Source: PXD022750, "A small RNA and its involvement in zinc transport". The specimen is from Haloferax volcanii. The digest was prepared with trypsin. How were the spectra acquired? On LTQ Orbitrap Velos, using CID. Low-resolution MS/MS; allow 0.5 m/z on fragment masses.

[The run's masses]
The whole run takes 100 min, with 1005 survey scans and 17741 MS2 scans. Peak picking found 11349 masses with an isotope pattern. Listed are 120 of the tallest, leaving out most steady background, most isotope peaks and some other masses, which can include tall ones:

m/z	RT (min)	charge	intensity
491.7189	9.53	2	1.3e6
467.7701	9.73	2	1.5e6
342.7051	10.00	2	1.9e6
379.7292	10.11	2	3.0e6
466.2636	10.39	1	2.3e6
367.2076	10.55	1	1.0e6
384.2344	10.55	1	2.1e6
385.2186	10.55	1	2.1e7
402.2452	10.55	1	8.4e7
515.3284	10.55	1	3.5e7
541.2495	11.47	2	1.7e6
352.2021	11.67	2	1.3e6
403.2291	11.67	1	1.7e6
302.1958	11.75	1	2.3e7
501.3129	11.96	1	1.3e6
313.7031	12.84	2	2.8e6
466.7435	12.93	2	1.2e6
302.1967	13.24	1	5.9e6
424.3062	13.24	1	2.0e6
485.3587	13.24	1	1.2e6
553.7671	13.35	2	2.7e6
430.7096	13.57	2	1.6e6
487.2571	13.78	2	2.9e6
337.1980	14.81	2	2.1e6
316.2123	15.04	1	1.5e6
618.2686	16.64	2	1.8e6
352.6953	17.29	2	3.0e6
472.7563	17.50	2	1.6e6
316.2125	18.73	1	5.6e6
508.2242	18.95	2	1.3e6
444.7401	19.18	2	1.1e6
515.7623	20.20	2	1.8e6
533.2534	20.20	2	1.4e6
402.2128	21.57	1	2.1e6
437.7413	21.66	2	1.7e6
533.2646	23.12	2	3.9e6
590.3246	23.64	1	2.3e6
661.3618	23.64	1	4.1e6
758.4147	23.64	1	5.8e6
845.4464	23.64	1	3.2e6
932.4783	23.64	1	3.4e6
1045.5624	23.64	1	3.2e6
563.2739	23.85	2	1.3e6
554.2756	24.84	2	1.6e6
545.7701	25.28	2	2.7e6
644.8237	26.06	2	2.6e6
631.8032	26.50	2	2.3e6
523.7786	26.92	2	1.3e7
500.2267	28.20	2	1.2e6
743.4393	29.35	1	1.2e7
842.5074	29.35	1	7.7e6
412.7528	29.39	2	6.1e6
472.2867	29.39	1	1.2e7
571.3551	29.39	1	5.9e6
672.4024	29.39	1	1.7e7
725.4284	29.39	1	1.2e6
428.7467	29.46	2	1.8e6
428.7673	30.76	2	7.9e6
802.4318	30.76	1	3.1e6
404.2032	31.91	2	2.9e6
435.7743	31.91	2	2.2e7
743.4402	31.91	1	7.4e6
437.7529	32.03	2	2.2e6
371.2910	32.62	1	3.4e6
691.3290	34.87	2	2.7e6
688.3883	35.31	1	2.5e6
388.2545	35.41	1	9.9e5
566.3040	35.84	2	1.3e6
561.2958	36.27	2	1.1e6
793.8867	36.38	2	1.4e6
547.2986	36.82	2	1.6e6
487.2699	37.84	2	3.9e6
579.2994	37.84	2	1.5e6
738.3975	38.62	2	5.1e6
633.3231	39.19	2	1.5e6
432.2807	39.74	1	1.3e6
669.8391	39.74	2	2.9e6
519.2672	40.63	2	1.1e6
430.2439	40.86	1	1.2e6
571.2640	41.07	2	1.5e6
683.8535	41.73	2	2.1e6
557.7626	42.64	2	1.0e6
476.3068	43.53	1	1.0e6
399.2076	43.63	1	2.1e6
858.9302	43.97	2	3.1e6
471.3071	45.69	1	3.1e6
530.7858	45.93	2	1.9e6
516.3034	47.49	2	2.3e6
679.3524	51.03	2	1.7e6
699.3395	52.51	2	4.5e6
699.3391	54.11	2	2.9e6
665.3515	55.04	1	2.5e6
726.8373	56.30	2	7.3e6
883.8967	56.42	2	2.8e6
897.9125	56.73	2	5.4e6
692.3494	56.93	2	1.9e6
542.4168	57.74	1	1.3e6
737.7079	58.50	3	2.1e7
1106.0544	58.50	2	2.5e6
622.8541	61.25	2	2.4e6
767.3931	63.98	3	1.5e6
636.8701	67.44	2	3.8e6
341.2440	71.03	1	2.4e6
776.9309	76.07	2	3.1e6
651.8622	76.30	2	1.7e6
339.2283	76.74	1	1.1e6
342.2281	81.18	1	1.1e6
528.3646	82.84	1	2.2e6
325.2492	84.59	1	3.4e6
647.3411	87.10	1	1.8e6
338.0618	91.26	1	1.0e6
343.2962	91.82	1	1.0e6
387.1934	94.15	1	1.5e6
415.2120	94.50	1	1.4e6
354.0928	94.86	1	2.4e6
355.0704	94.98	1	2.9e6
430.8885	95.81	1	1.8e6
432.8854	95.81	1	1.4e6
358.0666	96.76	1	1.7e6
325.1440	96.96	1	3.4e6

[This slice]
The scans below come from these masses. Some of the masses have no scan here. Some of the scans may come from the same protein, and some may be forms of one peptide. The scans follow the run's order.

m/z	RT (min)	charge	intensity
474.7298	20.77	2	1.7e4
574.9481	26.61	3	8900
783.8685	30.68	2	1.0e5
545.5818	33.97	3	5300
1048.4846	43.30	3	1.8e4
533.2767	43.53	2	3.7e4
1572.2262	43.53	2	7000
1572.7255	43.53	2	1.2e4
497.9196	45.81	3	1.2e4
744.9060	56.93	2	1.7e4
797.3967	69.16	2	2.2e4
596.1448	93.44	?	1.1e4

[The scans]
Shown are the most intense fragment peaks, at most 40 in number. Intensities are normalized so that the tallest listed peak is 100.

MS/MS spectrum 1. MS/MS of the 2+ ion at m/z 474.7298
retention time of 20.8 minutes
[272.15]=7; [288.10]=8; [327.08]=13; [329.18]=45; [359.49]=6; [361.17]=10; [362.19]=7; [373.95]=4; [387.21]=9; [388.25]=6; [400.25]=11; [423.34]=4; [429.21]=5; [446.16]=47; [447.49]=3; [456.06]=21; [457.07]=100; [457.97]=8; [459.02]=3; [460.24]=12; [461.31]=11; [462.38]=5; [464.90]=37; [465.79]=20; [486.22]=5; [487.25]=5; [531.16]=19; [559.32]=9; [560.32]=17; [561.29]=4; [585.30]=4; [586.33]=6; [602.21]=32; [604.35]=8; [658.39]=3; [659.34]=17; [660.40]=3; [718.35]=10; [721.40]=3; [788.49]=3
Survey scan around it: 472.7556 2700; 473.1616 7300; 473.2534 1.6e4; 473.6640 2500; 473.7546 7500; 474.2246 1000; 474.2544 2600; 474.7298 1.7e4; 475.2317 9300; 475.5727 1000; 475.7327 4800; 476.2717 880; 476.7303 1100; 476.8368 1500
Peak annotations: 272.15 (y2); 288.10 (b3); 327.08 (b4-H2O); 329.18 (y3); 400.25 (y4); 457.07 (y5); 457.97 (y5 isotope); 531.16 (b6-H2O); 586.33 (y6-H2O); 602.21 (b7-H2O); 604.35 (y6); 659.34 (b8-H2O); 660.40 (b8-H2O isotope); 718.35 (y8)
Call: ETGGFGAGPR - 99%
Protein: J domain-containing protein (FQA18_08935, A0A558GB31)

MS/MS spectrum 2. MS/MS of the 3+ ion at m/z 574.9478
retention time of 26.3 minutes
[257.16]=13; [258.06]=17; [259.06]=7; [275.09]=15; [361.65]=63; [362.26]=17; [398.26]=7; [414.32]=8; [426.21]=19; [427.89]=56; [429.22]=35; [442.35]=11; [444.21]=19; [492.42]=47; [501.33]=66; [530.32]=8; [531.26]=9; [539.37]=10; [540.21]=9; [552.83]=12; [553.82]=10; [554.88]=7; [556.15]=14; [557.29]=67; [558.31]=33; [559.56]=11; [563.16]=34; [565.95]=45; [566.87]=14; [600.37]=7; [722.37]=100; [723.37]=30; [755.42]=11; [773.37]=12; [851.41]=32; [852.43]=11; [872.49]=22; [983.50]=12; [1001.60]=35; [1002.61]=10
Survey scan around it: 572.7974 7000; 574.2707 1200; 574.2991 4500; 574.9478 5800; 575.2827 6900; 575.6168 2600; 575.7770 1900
Peak annotations: 361.65 (y6++); 426.21 (y7++); 427.89 (b8-H2O++); 492.42 (b9-H2O++); 501.33 (b9++); 722.37 (y6); 723.37 (y6 isotope); 755.42 (b7-H2O); 773.37 (b7); 851.41 (y7); 852.43 (y7 isotope); 872.49 (b8); 983.50 (b9-H2O); 1001.60 (b9); 1002.61 (b9 isotope)
Call: REVETGTVEPGETYR - 90%
Protein: TRAM domain-containing protein (FQA18_15350, A0A558G7R4)

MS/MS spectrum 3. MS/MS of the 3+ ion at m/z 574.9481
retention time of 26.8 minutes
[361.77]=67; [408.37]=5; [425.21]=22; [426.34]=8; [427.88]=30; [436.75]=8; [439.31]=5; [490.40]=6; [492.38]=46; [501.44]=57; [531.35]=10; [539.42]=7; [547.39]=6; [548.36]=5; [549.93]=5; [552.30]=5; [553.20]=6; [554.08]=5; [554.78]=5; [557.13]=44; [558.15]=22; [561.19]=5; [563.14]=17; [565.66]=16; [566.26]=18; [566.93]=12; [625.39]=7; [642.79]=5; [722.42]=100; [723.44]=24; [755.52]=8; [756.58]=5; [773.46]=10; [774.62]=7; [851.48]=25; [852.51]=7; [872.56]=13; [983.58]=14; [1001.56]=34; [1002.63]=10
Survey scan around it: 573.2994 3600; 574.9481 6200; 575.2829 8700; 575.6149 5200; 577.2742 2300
The same precursor as scan 2 and at about the same time. Recurring here: that scan's b7, b8, b9, b9++, y6, y6++ and y7.
Peak annotations: 361.77 (y6++); 427.88 (b8-H2O++); 436.75 (b8++); 439.31 (y3); 492.38 (b9-H2O++); 501.44 (b9++); 549.93 (b10++); 554.78 (y10++); 625.39 (y5); 642.79 (b12++); 722.42 (y6); 723.44 (y6 isotope); 755.52 (b7-H2O); 773.46 (b7); 851.48 (y7); 852.51 (y7 isotope); 872.56 (b8); 983.58 (b9-H2O); 1001.56 (b9); 1002.63 (b9 isotope)
Call: REVETGTVEPGETYR - 99%
Protein: TRAM domain-containing protein (FQA18_15350, A0A558G7R4)

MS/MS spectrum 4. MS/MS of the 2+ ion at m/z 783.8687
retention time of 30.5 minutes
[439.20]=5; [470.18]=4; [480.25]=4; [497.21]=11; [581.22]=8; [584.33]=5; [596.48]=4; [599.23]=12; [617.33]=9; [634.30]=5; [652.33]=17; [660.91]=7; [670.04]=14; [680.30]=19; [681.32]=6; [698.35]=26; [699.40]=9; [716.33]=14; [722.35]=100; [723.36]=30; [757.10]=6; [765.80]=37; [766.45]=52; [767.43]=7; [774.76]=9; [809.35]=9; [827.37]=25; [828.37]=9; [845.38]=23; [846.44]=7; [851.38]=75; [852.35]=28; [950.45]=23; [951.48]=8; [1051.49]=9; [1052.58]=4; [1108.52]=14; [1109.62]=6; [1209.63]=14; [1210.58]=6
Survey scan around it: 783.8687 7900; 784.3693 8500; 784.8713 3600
Compared with scan 2, this peptide measures about 156.10 Da lighter. Recurring here: scan 2's y6 and y7. Moved by the same mass: that scan's b7 to 617.33 (b6 here), b8 to 716.33 (b7 here), b9 to 845.38 (b8 here).
Peak annotations: 439.20 (y3); 599.23 (b6-H2O); 617.33 (b6); 660.91 (y12-H2O++); 670.04 (y12++); 698.35 (b7-H2O); 699.40 (b7-H2O isotope); 716.33 (b7); 722.35 (y6); 723.36 (y6 isotope); 774.76 (prec-H2O++); 827.37 (b8-H2O); 828.37 (b8-H2O isotope); 845.38 (b8); 846.44 (b8 isotope); 851.38 (y7); 852.35 (y7 isotope); 950.45 (y8); 951.48 (y8 isotope); 1051.49 (y9); 1052.58 (y9 isotope); 1108.52 (y10); 1109.62 (y10 isotope); 1209.63 (y11); 1210.58 (y11 isotope)
Call: EVETGTVEPGETYR - 99%
Protein: TRAM domain-containing protein (FQA18_15350, A0A558G7R4)

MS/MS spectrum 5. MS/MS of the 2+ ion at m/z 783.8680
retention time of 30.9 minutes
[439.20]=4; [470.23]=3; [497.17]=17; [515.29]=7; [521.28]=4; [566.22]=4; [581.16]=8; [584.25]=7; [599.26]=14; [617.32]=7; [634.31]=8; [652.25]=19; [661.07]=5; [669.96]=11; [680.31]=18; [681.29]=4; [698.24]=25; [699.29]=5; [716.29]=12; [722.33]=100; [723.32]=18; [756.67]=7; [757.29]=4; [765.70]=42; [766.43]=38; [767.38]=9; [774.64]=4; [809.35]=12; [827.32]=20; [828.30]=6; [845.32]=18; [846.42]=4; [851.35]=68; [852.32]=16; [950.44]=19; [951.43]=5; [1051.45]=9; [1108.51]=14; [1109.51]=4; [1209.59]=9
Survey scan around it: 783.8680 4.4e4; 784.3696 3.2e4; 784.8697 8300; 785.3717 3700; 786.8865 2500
Same precursor as scan 4 and at about the same time. The peaks in common include that scan's y3, y6, y7, y8, y9, y10, y11 and y12++.
Peak annotations: 439.20 (y3); 599.26 (b6-H2O); 617.32 (b6); 669.96 (y12++); 698.24 (b7-H2O); 699.29 (b7-H2O isotope); 716.29 (b7); 722.33 (y6); 723.32 (y6 isotope); 827.32 (b8-H2O); 828.30 (b8-H2O isotope); 845.32 (b8); 846.42 (b8 isotope); 851.35 (y7); 852.32 (y7 isotope); 950.44 (y8); 951.43 (y8 isotope); 1051.45 (y9); 1108.51 (y10); 1109.51 (y10 isotope); 1209.59 (y11)
Call: EVETGTVEPGETYR - 99%
Protein: TRAM domain-containing protein (FQA18_15350, A0A558G7R4)

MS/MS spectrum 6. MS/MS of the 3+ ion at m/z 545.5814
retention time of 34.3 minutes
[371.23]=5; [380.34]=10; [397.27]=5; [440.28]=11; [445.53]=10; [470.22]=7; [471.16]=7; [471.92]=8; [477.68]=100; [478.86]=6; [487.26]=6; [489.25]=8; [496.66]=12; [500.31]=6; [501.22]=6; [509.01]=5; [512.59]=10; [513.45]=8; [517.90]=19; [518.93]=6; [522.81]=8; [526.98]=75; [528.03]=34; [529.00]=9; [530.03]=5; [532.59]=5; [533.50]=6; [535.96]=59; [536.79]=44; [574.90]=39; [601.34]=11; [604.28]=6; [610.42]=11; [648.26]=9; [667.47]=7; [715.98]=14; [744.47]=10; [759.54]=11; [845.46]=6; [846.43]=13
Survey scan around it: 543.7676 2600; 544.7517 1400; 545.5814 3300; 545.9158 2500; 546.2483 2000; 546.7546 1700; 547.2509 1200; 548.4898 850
Peak annotations: 440.28 (y8++); 445.53 (y13+++); 470.22 (b5-NH3); 477.68 (y14+++); 487.26 (b5); 496.66 (y15+++); 574.90 (y11++); 601.34 (y5-NH3 or y12-H2O++); 610.42 (y12++); 667.47 (y13++); 715.98 (y14++); 744.47 (y15++)
Call: FGPNAGPDGGFDGDRR - 90%
Protein: J domain-containing protein (FQA18_08935, A0A558GB31)

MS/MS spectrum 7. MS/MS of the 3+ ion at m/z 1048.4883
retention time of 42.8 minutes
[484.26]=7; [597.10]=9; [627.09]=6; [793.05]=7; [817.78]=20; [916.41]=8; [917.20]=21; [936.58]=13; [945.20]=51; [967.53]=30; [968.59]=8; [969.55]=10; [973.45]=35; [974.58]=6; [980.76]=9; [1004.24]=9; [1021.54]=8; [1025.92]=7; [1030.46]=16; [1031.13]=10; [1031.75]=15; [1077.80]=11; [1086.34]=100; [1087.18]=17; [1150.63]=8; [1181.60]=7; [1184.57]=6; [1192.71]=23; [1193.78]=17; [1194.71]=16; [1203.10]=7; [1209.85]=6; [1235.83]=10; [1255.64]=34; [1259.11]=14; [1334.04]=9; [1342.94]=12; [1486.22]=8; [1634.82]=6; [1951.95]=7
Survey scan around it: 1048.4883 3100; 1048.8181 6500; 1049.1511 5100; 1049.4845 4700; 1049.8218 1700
Peak annotations: 484.26 (y9++); 597.10 (y11++); 817.78 (y15++); 916.41 (y17++); 945.20 (y18++); 967.53 (y9); 968.59 (y9 isotope); 973.45 (b9); 974.58 (b9 isotope); 980.76 (y19++); 1086.34 (y21++); 1150.63 (y22++); 1184.57 (b11); 1192.71 (y11); 1193.78 (y11 isotope); 1235.83 (b24++); 1255.64 (b12); 1334.04 (y26-H2O++ or y26-NH3++); 1342.94 (y26++); 1951.95 (b19)
Call: ESNEPAESEPNAGPTPTNEPQPPVEAGELR - 90%
Protein: TRAM domain-containing protein (FQA18_15350, A0A558G7R4)

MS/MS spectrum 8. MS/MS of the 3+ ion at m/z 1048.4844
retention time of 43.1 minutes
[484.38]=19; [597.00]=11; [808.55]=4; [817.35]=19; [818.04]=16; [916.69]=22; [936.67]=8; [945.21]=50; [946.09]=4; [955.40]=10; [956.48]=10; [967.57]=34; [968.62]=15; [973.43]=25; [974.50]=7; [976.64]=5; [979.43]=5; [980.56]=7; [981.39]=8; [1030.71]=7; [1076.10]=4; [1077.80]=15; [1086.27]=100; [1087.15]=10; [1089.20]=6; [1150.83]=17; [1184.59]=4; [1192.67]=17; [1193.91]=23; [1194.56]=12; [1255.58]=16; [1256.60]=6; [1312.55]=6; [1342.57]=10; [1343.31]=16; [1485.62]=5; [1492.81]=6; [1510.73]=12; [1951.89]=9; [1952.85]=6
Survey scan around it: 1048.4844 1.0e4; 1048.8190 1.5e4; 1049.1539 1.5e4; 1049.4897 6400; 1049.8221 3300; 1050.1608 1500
Same precursor as scan 7 and at about the same time. The peaks in common include scan 7's y11++, y15++, y17++, y18++, y19++, y21++, y22++ and y26++.
Peak annotations: 484.38 (y9++); 597.00 (y11++); 808.55 (y15-H2O++); 817.35 (y15++); 916.69 (y17++); 945.21 (y18++); 955.40 (b9-H2O); 956.48 (b9-NH3); 967.57 (y9); 968.62 (y9 isotope); 973.43 (b9); 974.50 (b9 isotope); 976.64 (b19++); 980.56 (y19++); 1086.27 (y21++); 1089.20 (b21++); 1150.83 (y22++); 1184.59 (b11); 1192.67 (y11); 1193.91 (y23++); 1255.58 (b12); 1256.60 (b12 isotope); 1312.55 (b13); 1342.57 (y26++); 1492.81 (b15-H2O); 1510.73 (b15); 1951.89 (b19); 1952.85 (b19 isotope)
Call: ESNEPAESEPNAGPTPTNEPQPPVEAGELR - 90%
Protein: TRAM domain-containing protein (FQA18_15350, A0A558G7R4)

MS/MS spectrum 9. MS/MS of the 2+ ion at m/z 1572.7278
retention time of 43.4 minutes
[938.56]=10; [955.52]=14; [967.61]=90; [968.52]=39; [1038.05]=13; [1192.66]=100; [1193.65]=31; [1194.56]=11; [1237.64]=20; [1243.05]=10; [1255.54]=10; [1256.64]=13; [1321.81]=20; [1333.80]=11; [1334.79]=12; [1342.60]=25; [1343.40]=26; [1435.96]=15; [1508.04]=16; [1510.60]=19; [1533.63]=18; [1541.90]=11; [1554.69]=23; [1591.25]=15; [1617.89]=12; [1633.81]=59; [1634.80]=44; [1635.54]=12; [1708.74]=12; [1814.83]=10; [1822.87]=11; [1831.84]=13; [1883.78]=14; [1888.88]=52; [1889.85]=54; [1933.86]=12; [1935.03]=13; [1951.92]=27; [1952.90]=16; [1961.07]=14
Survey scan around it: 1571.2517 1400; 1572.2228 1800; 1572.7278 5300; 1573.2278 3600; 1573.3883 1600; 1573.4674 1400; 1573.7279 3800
Peak annotations: 955.52 (b9-H2O); 967.61 (y9); 968.52 (y9 isotope); 1192.66 (y11); 1193.65 (y11 isotope); 1237.64 (b12-H2O); 1255.54 (b12); 1321.81 (y12); 1333.80 (y26-H2O++); 1435.96 (y13); 1508.04 (y29++); 1510.60 (b15); 1633.81 (y15); 1634.80 (y15 isotope); 1708.74 (b17); 1822.87 (b18); 1831.84 (y17); 1888.88 (y18); 1889.85 (y18 isotope); 1933.86 (b19-H2O); 1935.03 (b19-H2O isotope); 1951.92 (b19); 1952.90 (b19 isotope)
Call: ESNEPAESEPNAGPTPTNEPQPPVEAGELR isolated at M+1 - 90%
Protein: TRAM domain-containing protein (FQA18_15350, A0A558G7R4)

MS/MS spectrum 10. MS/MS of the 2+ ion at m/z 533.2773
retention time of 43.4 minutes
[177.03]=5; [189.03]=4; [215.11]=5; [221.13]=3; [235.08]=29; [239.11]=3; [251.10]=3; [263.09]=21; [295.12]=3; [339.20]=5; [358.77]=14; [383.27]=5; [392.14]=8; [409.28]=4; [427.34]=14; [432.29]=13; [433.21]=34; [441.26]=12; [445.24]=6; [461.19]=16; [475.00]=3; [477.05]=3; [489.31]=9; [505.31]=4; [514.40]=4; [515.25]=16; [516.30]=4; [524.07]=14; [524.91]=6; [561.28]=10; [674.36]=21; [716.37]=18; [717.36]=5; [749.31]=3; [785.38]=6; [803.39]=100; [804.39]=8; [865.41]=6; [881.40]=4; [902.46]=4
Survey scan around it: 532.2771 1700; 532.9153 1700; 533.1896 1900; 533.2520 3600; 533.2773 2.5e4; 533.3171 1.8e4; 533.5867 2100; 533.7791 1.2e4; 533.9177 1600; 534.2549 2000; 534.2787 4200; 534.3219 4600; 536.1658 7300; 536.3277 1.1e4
Peak annotations: 235.08 (a2); 263.09 (b2); 392.14 (b3); 432.29 (y4); 505.31 (b4); 524.07 (prec-H2O++); 561.28 (y5); 674.36 (y6); 749.31 (b6); 785.38 (y7-H2O); 803.39 (y7); 804.39 (y7 isotope); 902.46 (y8)
Call: YVEIEDIGK - 99%
Protein: TRAM domain-containing protein (FQA18_15350, A0A558G7R4)

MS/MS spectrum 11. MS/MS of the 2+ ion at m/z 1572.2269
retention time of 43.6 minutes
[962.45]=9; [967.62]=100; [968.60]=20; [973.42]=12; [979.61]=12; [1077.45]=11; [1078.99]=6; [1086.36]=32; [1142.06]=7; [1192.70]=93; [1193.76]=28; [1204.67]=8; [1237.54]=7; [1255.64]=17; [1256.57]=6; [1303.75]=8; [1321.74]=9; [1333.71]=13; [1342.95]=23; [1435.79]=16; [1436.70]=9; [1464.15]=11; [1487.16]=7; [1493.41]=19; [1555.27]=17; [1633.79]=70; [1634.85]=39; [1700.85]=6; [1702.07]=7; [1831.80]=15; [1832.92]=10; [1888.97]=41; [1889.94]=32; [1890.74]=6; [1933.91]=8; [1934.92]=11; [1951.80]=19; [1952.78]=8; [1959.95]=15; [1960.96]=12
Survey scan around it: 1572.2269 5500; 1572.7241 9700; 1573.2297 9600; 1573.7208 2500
The same neutral mass as scan 7, at another charge. Shared peaks include that scan's b9, b12, b19, y9, y11, y21++ and y26++.
Peak annotations: 967.62 (y9); 968.60 (y9 isotope); 973.42 (b9); 1086.36 (y21++); 1192.70 (y11); 1193.76 (y11 isotope); 1237.54 (b12-H2O); 1255.64 (b12); 1256.57 (b12 isotope); 1303.75 (y12-H2O); 1321.74 (y12); 1333.71 (y26-H2O++); 1342.95 (y26++); 1435.79 (y13); 1436.70 (y13 isotope); 1464.15 (y28++); 1633.79 (y15); 1634.85 (y15 isotope); 1831.80 (y17); 1832.92 (y17 isotope); 1888.97 (y18); 1889.94 (y18 isotope); 1933.91 (b19-H2O); 1934.92 (b19-NH3); 1951.80 (b19); 1952.78 (b19 isotope); 1959.95 (y19); 1960.96 (y19 isotope)
Call: ESNEPAESEPNAGPTPTNEPQPPVEAGELR - 90%
Protein: TRAM domain-containing protein (FQA18_15350, A0A558G7R4)

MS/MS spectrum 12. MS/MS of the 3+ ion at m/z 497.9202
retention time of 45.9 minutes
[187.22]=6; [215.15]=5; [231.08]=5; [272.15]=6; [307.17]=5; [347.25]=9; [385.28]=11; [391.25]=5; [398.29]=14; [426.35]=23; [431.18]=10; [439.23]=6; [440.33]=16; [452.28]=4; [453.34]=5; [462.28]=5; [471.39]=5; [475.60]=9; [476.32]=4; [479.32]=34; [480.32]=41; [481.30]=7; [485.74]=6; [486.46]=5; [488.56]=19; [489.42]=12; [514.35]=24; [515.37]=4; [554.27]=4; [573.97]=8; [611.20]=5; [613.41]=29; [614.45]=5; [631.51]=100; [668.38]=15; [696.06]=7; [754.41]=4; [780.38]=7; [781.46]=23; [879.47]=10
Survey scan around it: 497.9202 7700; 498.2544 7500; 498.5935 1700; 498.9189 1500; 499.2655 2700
Peak annotations: 231.08 (b2); 272.15 (y2); 385.28 (y3); 431.18 (b7-H2O++); 440.33 (b7++); 514.35 (y4); 515.37 (y4 isotope); 554.27 (b9++); 573.97 (y9++); 613.41 (y5); 614.45 (y5 isotope); 631.51 (y10++); 696.06 (y11++); 780.38 (b6); 879.47 (b7)
Call: TEDDRYVVEIPR - 99%
Protein: TRAM domain-containing protein (FQA18_15350, A0A558G7R4)

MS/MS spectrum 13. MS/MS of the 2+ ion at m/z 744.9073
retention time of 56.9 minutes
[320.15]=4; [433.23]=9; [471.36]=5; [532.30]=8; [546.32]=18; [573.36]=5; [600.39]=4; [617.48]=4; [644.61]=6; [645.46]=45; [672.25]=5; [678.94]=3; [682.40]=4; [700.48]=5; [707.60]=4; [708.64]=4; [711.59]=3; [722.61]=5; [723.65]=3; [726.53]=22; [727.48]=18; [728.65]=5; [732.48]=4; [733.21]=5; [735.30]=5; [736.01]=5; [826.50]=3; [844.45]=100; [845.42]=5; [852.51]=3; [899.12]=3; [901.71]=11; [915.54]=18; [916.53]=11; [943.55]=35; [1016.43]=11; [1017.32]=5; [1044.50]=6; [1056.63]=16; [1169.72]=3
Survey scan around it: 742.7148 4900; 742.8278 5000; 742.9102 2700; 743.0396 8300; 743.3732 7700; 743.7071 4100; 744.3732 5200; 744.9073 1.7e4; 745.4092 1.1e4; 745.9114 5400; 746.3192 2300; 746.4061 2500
Peak annotations: 320.15 (b3); 433.23 (b4); 546.32 (b5); 617.48 (a6); 645.46 (b6); 736.01 (prec-H2O++); 826.50 (y8-H2O); 844.45 (y8); 845.42 (y8 isotope); 943.55 (y9); 1056.63 (y10); 1169.72 (y11)
Call: GYVIIVPGTEVGER - 90%
Protein: TRAM domain-containing protein (FQA18_15350, A0A558G7R4)

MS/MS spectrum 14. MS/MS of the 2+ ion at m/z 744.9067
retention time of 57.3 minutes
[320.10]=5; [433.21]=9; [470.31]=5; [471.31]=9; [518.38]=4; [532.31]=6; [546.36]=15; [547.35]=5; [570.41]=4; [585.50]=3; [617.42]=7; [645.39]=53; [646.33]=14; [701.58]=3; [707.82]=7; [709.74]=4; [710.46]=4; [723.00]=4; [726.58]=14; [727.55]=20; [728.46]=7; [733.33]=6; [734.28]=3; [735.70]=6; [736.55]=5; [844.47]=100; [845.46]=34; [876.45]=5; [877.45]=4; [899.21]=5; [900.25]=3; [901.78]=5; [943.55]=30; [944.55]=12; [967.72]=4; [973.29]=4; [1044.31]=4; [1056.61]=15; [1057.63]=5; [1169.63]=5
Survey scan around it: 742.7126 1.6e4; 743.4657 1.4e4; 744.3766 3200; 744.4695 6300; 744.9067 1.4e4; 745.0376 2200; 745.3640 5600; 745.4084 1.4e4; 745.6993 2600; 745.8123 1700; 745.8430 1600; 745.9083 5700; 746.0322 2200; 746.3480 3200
The same precursor as scan 13 and at about the same time. Shared peaks include scan 13's b3, b4, b5, b6, y8, y9, y10 and y11.
Peak annotations: 320.10 (b3); 433.21 (b4); 518.38 (a5); 546.36 (b5); 547.35 (b5 isotope); 585.50 (y11++); 617.42 (a6); 645.39 (b6); 646.33 (b6 isotope); 844.47 (y8); 845.46 (y8 isotope); 943.55 (y9); 944.55 (y9 isotope); 1056.61 (y10); 1057.63 (y10 isotope); 1169.63 (y11)
Call: GYVIIVPGTEVGER - 90%
Protein: TRAM domain-containing protein (FQA18_15350, A0A558G7R4)

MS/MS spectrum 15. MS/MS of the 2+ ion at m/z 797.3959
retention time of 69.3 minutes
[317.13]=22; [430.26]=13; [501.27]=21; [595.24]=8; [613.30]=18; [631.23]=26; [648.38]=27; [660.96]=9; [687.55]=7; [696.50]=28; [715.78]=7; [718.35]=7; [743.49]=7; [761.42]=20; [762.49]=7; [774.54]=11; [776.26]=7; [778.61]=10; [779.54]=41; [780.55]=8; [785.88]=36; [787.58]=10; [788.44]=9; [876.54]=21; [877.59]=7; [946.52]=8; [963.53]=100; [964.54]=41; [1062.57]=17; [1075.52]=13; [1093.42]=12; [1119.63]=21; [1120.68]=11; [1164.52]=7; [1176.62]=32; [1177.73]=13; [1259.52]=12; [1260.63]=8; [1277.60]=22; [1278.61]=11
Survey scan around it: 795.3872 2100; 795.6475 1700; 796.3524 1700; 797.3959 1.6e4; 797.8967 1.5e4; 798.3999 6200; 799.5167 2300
Peak annotations: 317.13 (y3); 430.26 (y4); 501.27 (y5); 613.30 (b8-H2O); 631.23 (b8); 648.38 (y6); 660.96 (y14++); 687.55 (y15-H2O++); 696.50 (y15++); 718.35 (b9); 743.49 (y7-H2O); 761.42 (y7); 762.49 (y7 isotope); 876.54 (y8); 877.59 (y8 isotope); 963.53 (y9); 964.54 (y9 isotope); 1062.57 (y10); 1075.52 (b12-H2O); 1093.42 (b12); 1119.63 (y11); 1120.68 (y11 isotope); 1164.52 (b13); 1176.62 (y12); 1177.73 (y12 isotope); 1259.52 (b14-H2O); 1260.63 (b14-H2O isotope); 1277.60 (b14); 1278.61 (b14 isotope)
Call: SDAGSGGVSDLFAIAAR - 99%
Protein: ABC transporter permease subunit (JK351_14215, A0A8T5CS92)

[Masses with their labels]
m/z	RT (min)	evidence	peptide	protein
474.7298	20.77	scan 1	ETGGFGAGPR	J domain-containing protein (A0A558GB31)
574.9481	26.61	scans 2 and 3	REVETGTVEPGETYR	TRAM domain-containing protein (A0A558G7R4)
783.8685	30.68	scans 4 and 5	EVETGTVEPGETYR	TRAM domain-containing protein (A0A558G7R4)
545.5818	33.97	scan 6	FGPNAGPDGGFDGDRR	J domain-containing protein (A0A558GB31)
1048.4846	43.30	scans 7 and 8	ESNEPAESEPNAGPTPTNEPQPPVEAGELR	TRAM domain-containing protein (A0A558G7R4)
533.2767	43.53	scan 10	YVEIEDIGK	TRAM domain-containing protein (A0A558G7R4)
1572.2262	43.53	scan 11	ESNEPAESEPNAGPTPTNEPQPPVEAGELR	TRAM domain-containing protein (A0A558G7R4)
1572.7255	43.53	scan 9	ESNEPAESEPNAGPTPTNEPQPPVEAGELR isolated at M+1	TRAM domain-containing protein (A0A558G7R4)
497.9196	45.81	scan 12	TEDDRYVVEIPR	TRAM domain-containing protein (A0A558G7R4)
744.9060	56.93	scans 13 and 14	GYVIIVPGTEVGER	TRAM domain-containing protein (A0A558G7R4)
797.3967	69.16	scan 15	SDAGSGGVSDLFAIAAR	ABC transporter permease subunit (A0A8T5CS92)
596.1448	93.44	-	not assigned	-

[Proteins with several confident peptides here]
- Scans 1 and 6: 2 peptides of J domain-containing protein (FQA18_08935, A0A558GB31). These scans cover residues 86-95 and 107-122 of its 196 residues.
- Scans 2, 3, 4, 5, 7, 8, 9, 10, 11, 12, 13 and 14: 6 peptides of TRAM domain-containing protein (FQA18_15350, A0A558G7R4). These scans cover residues 17-43, 50-88 and 99-112 of its 134 residues.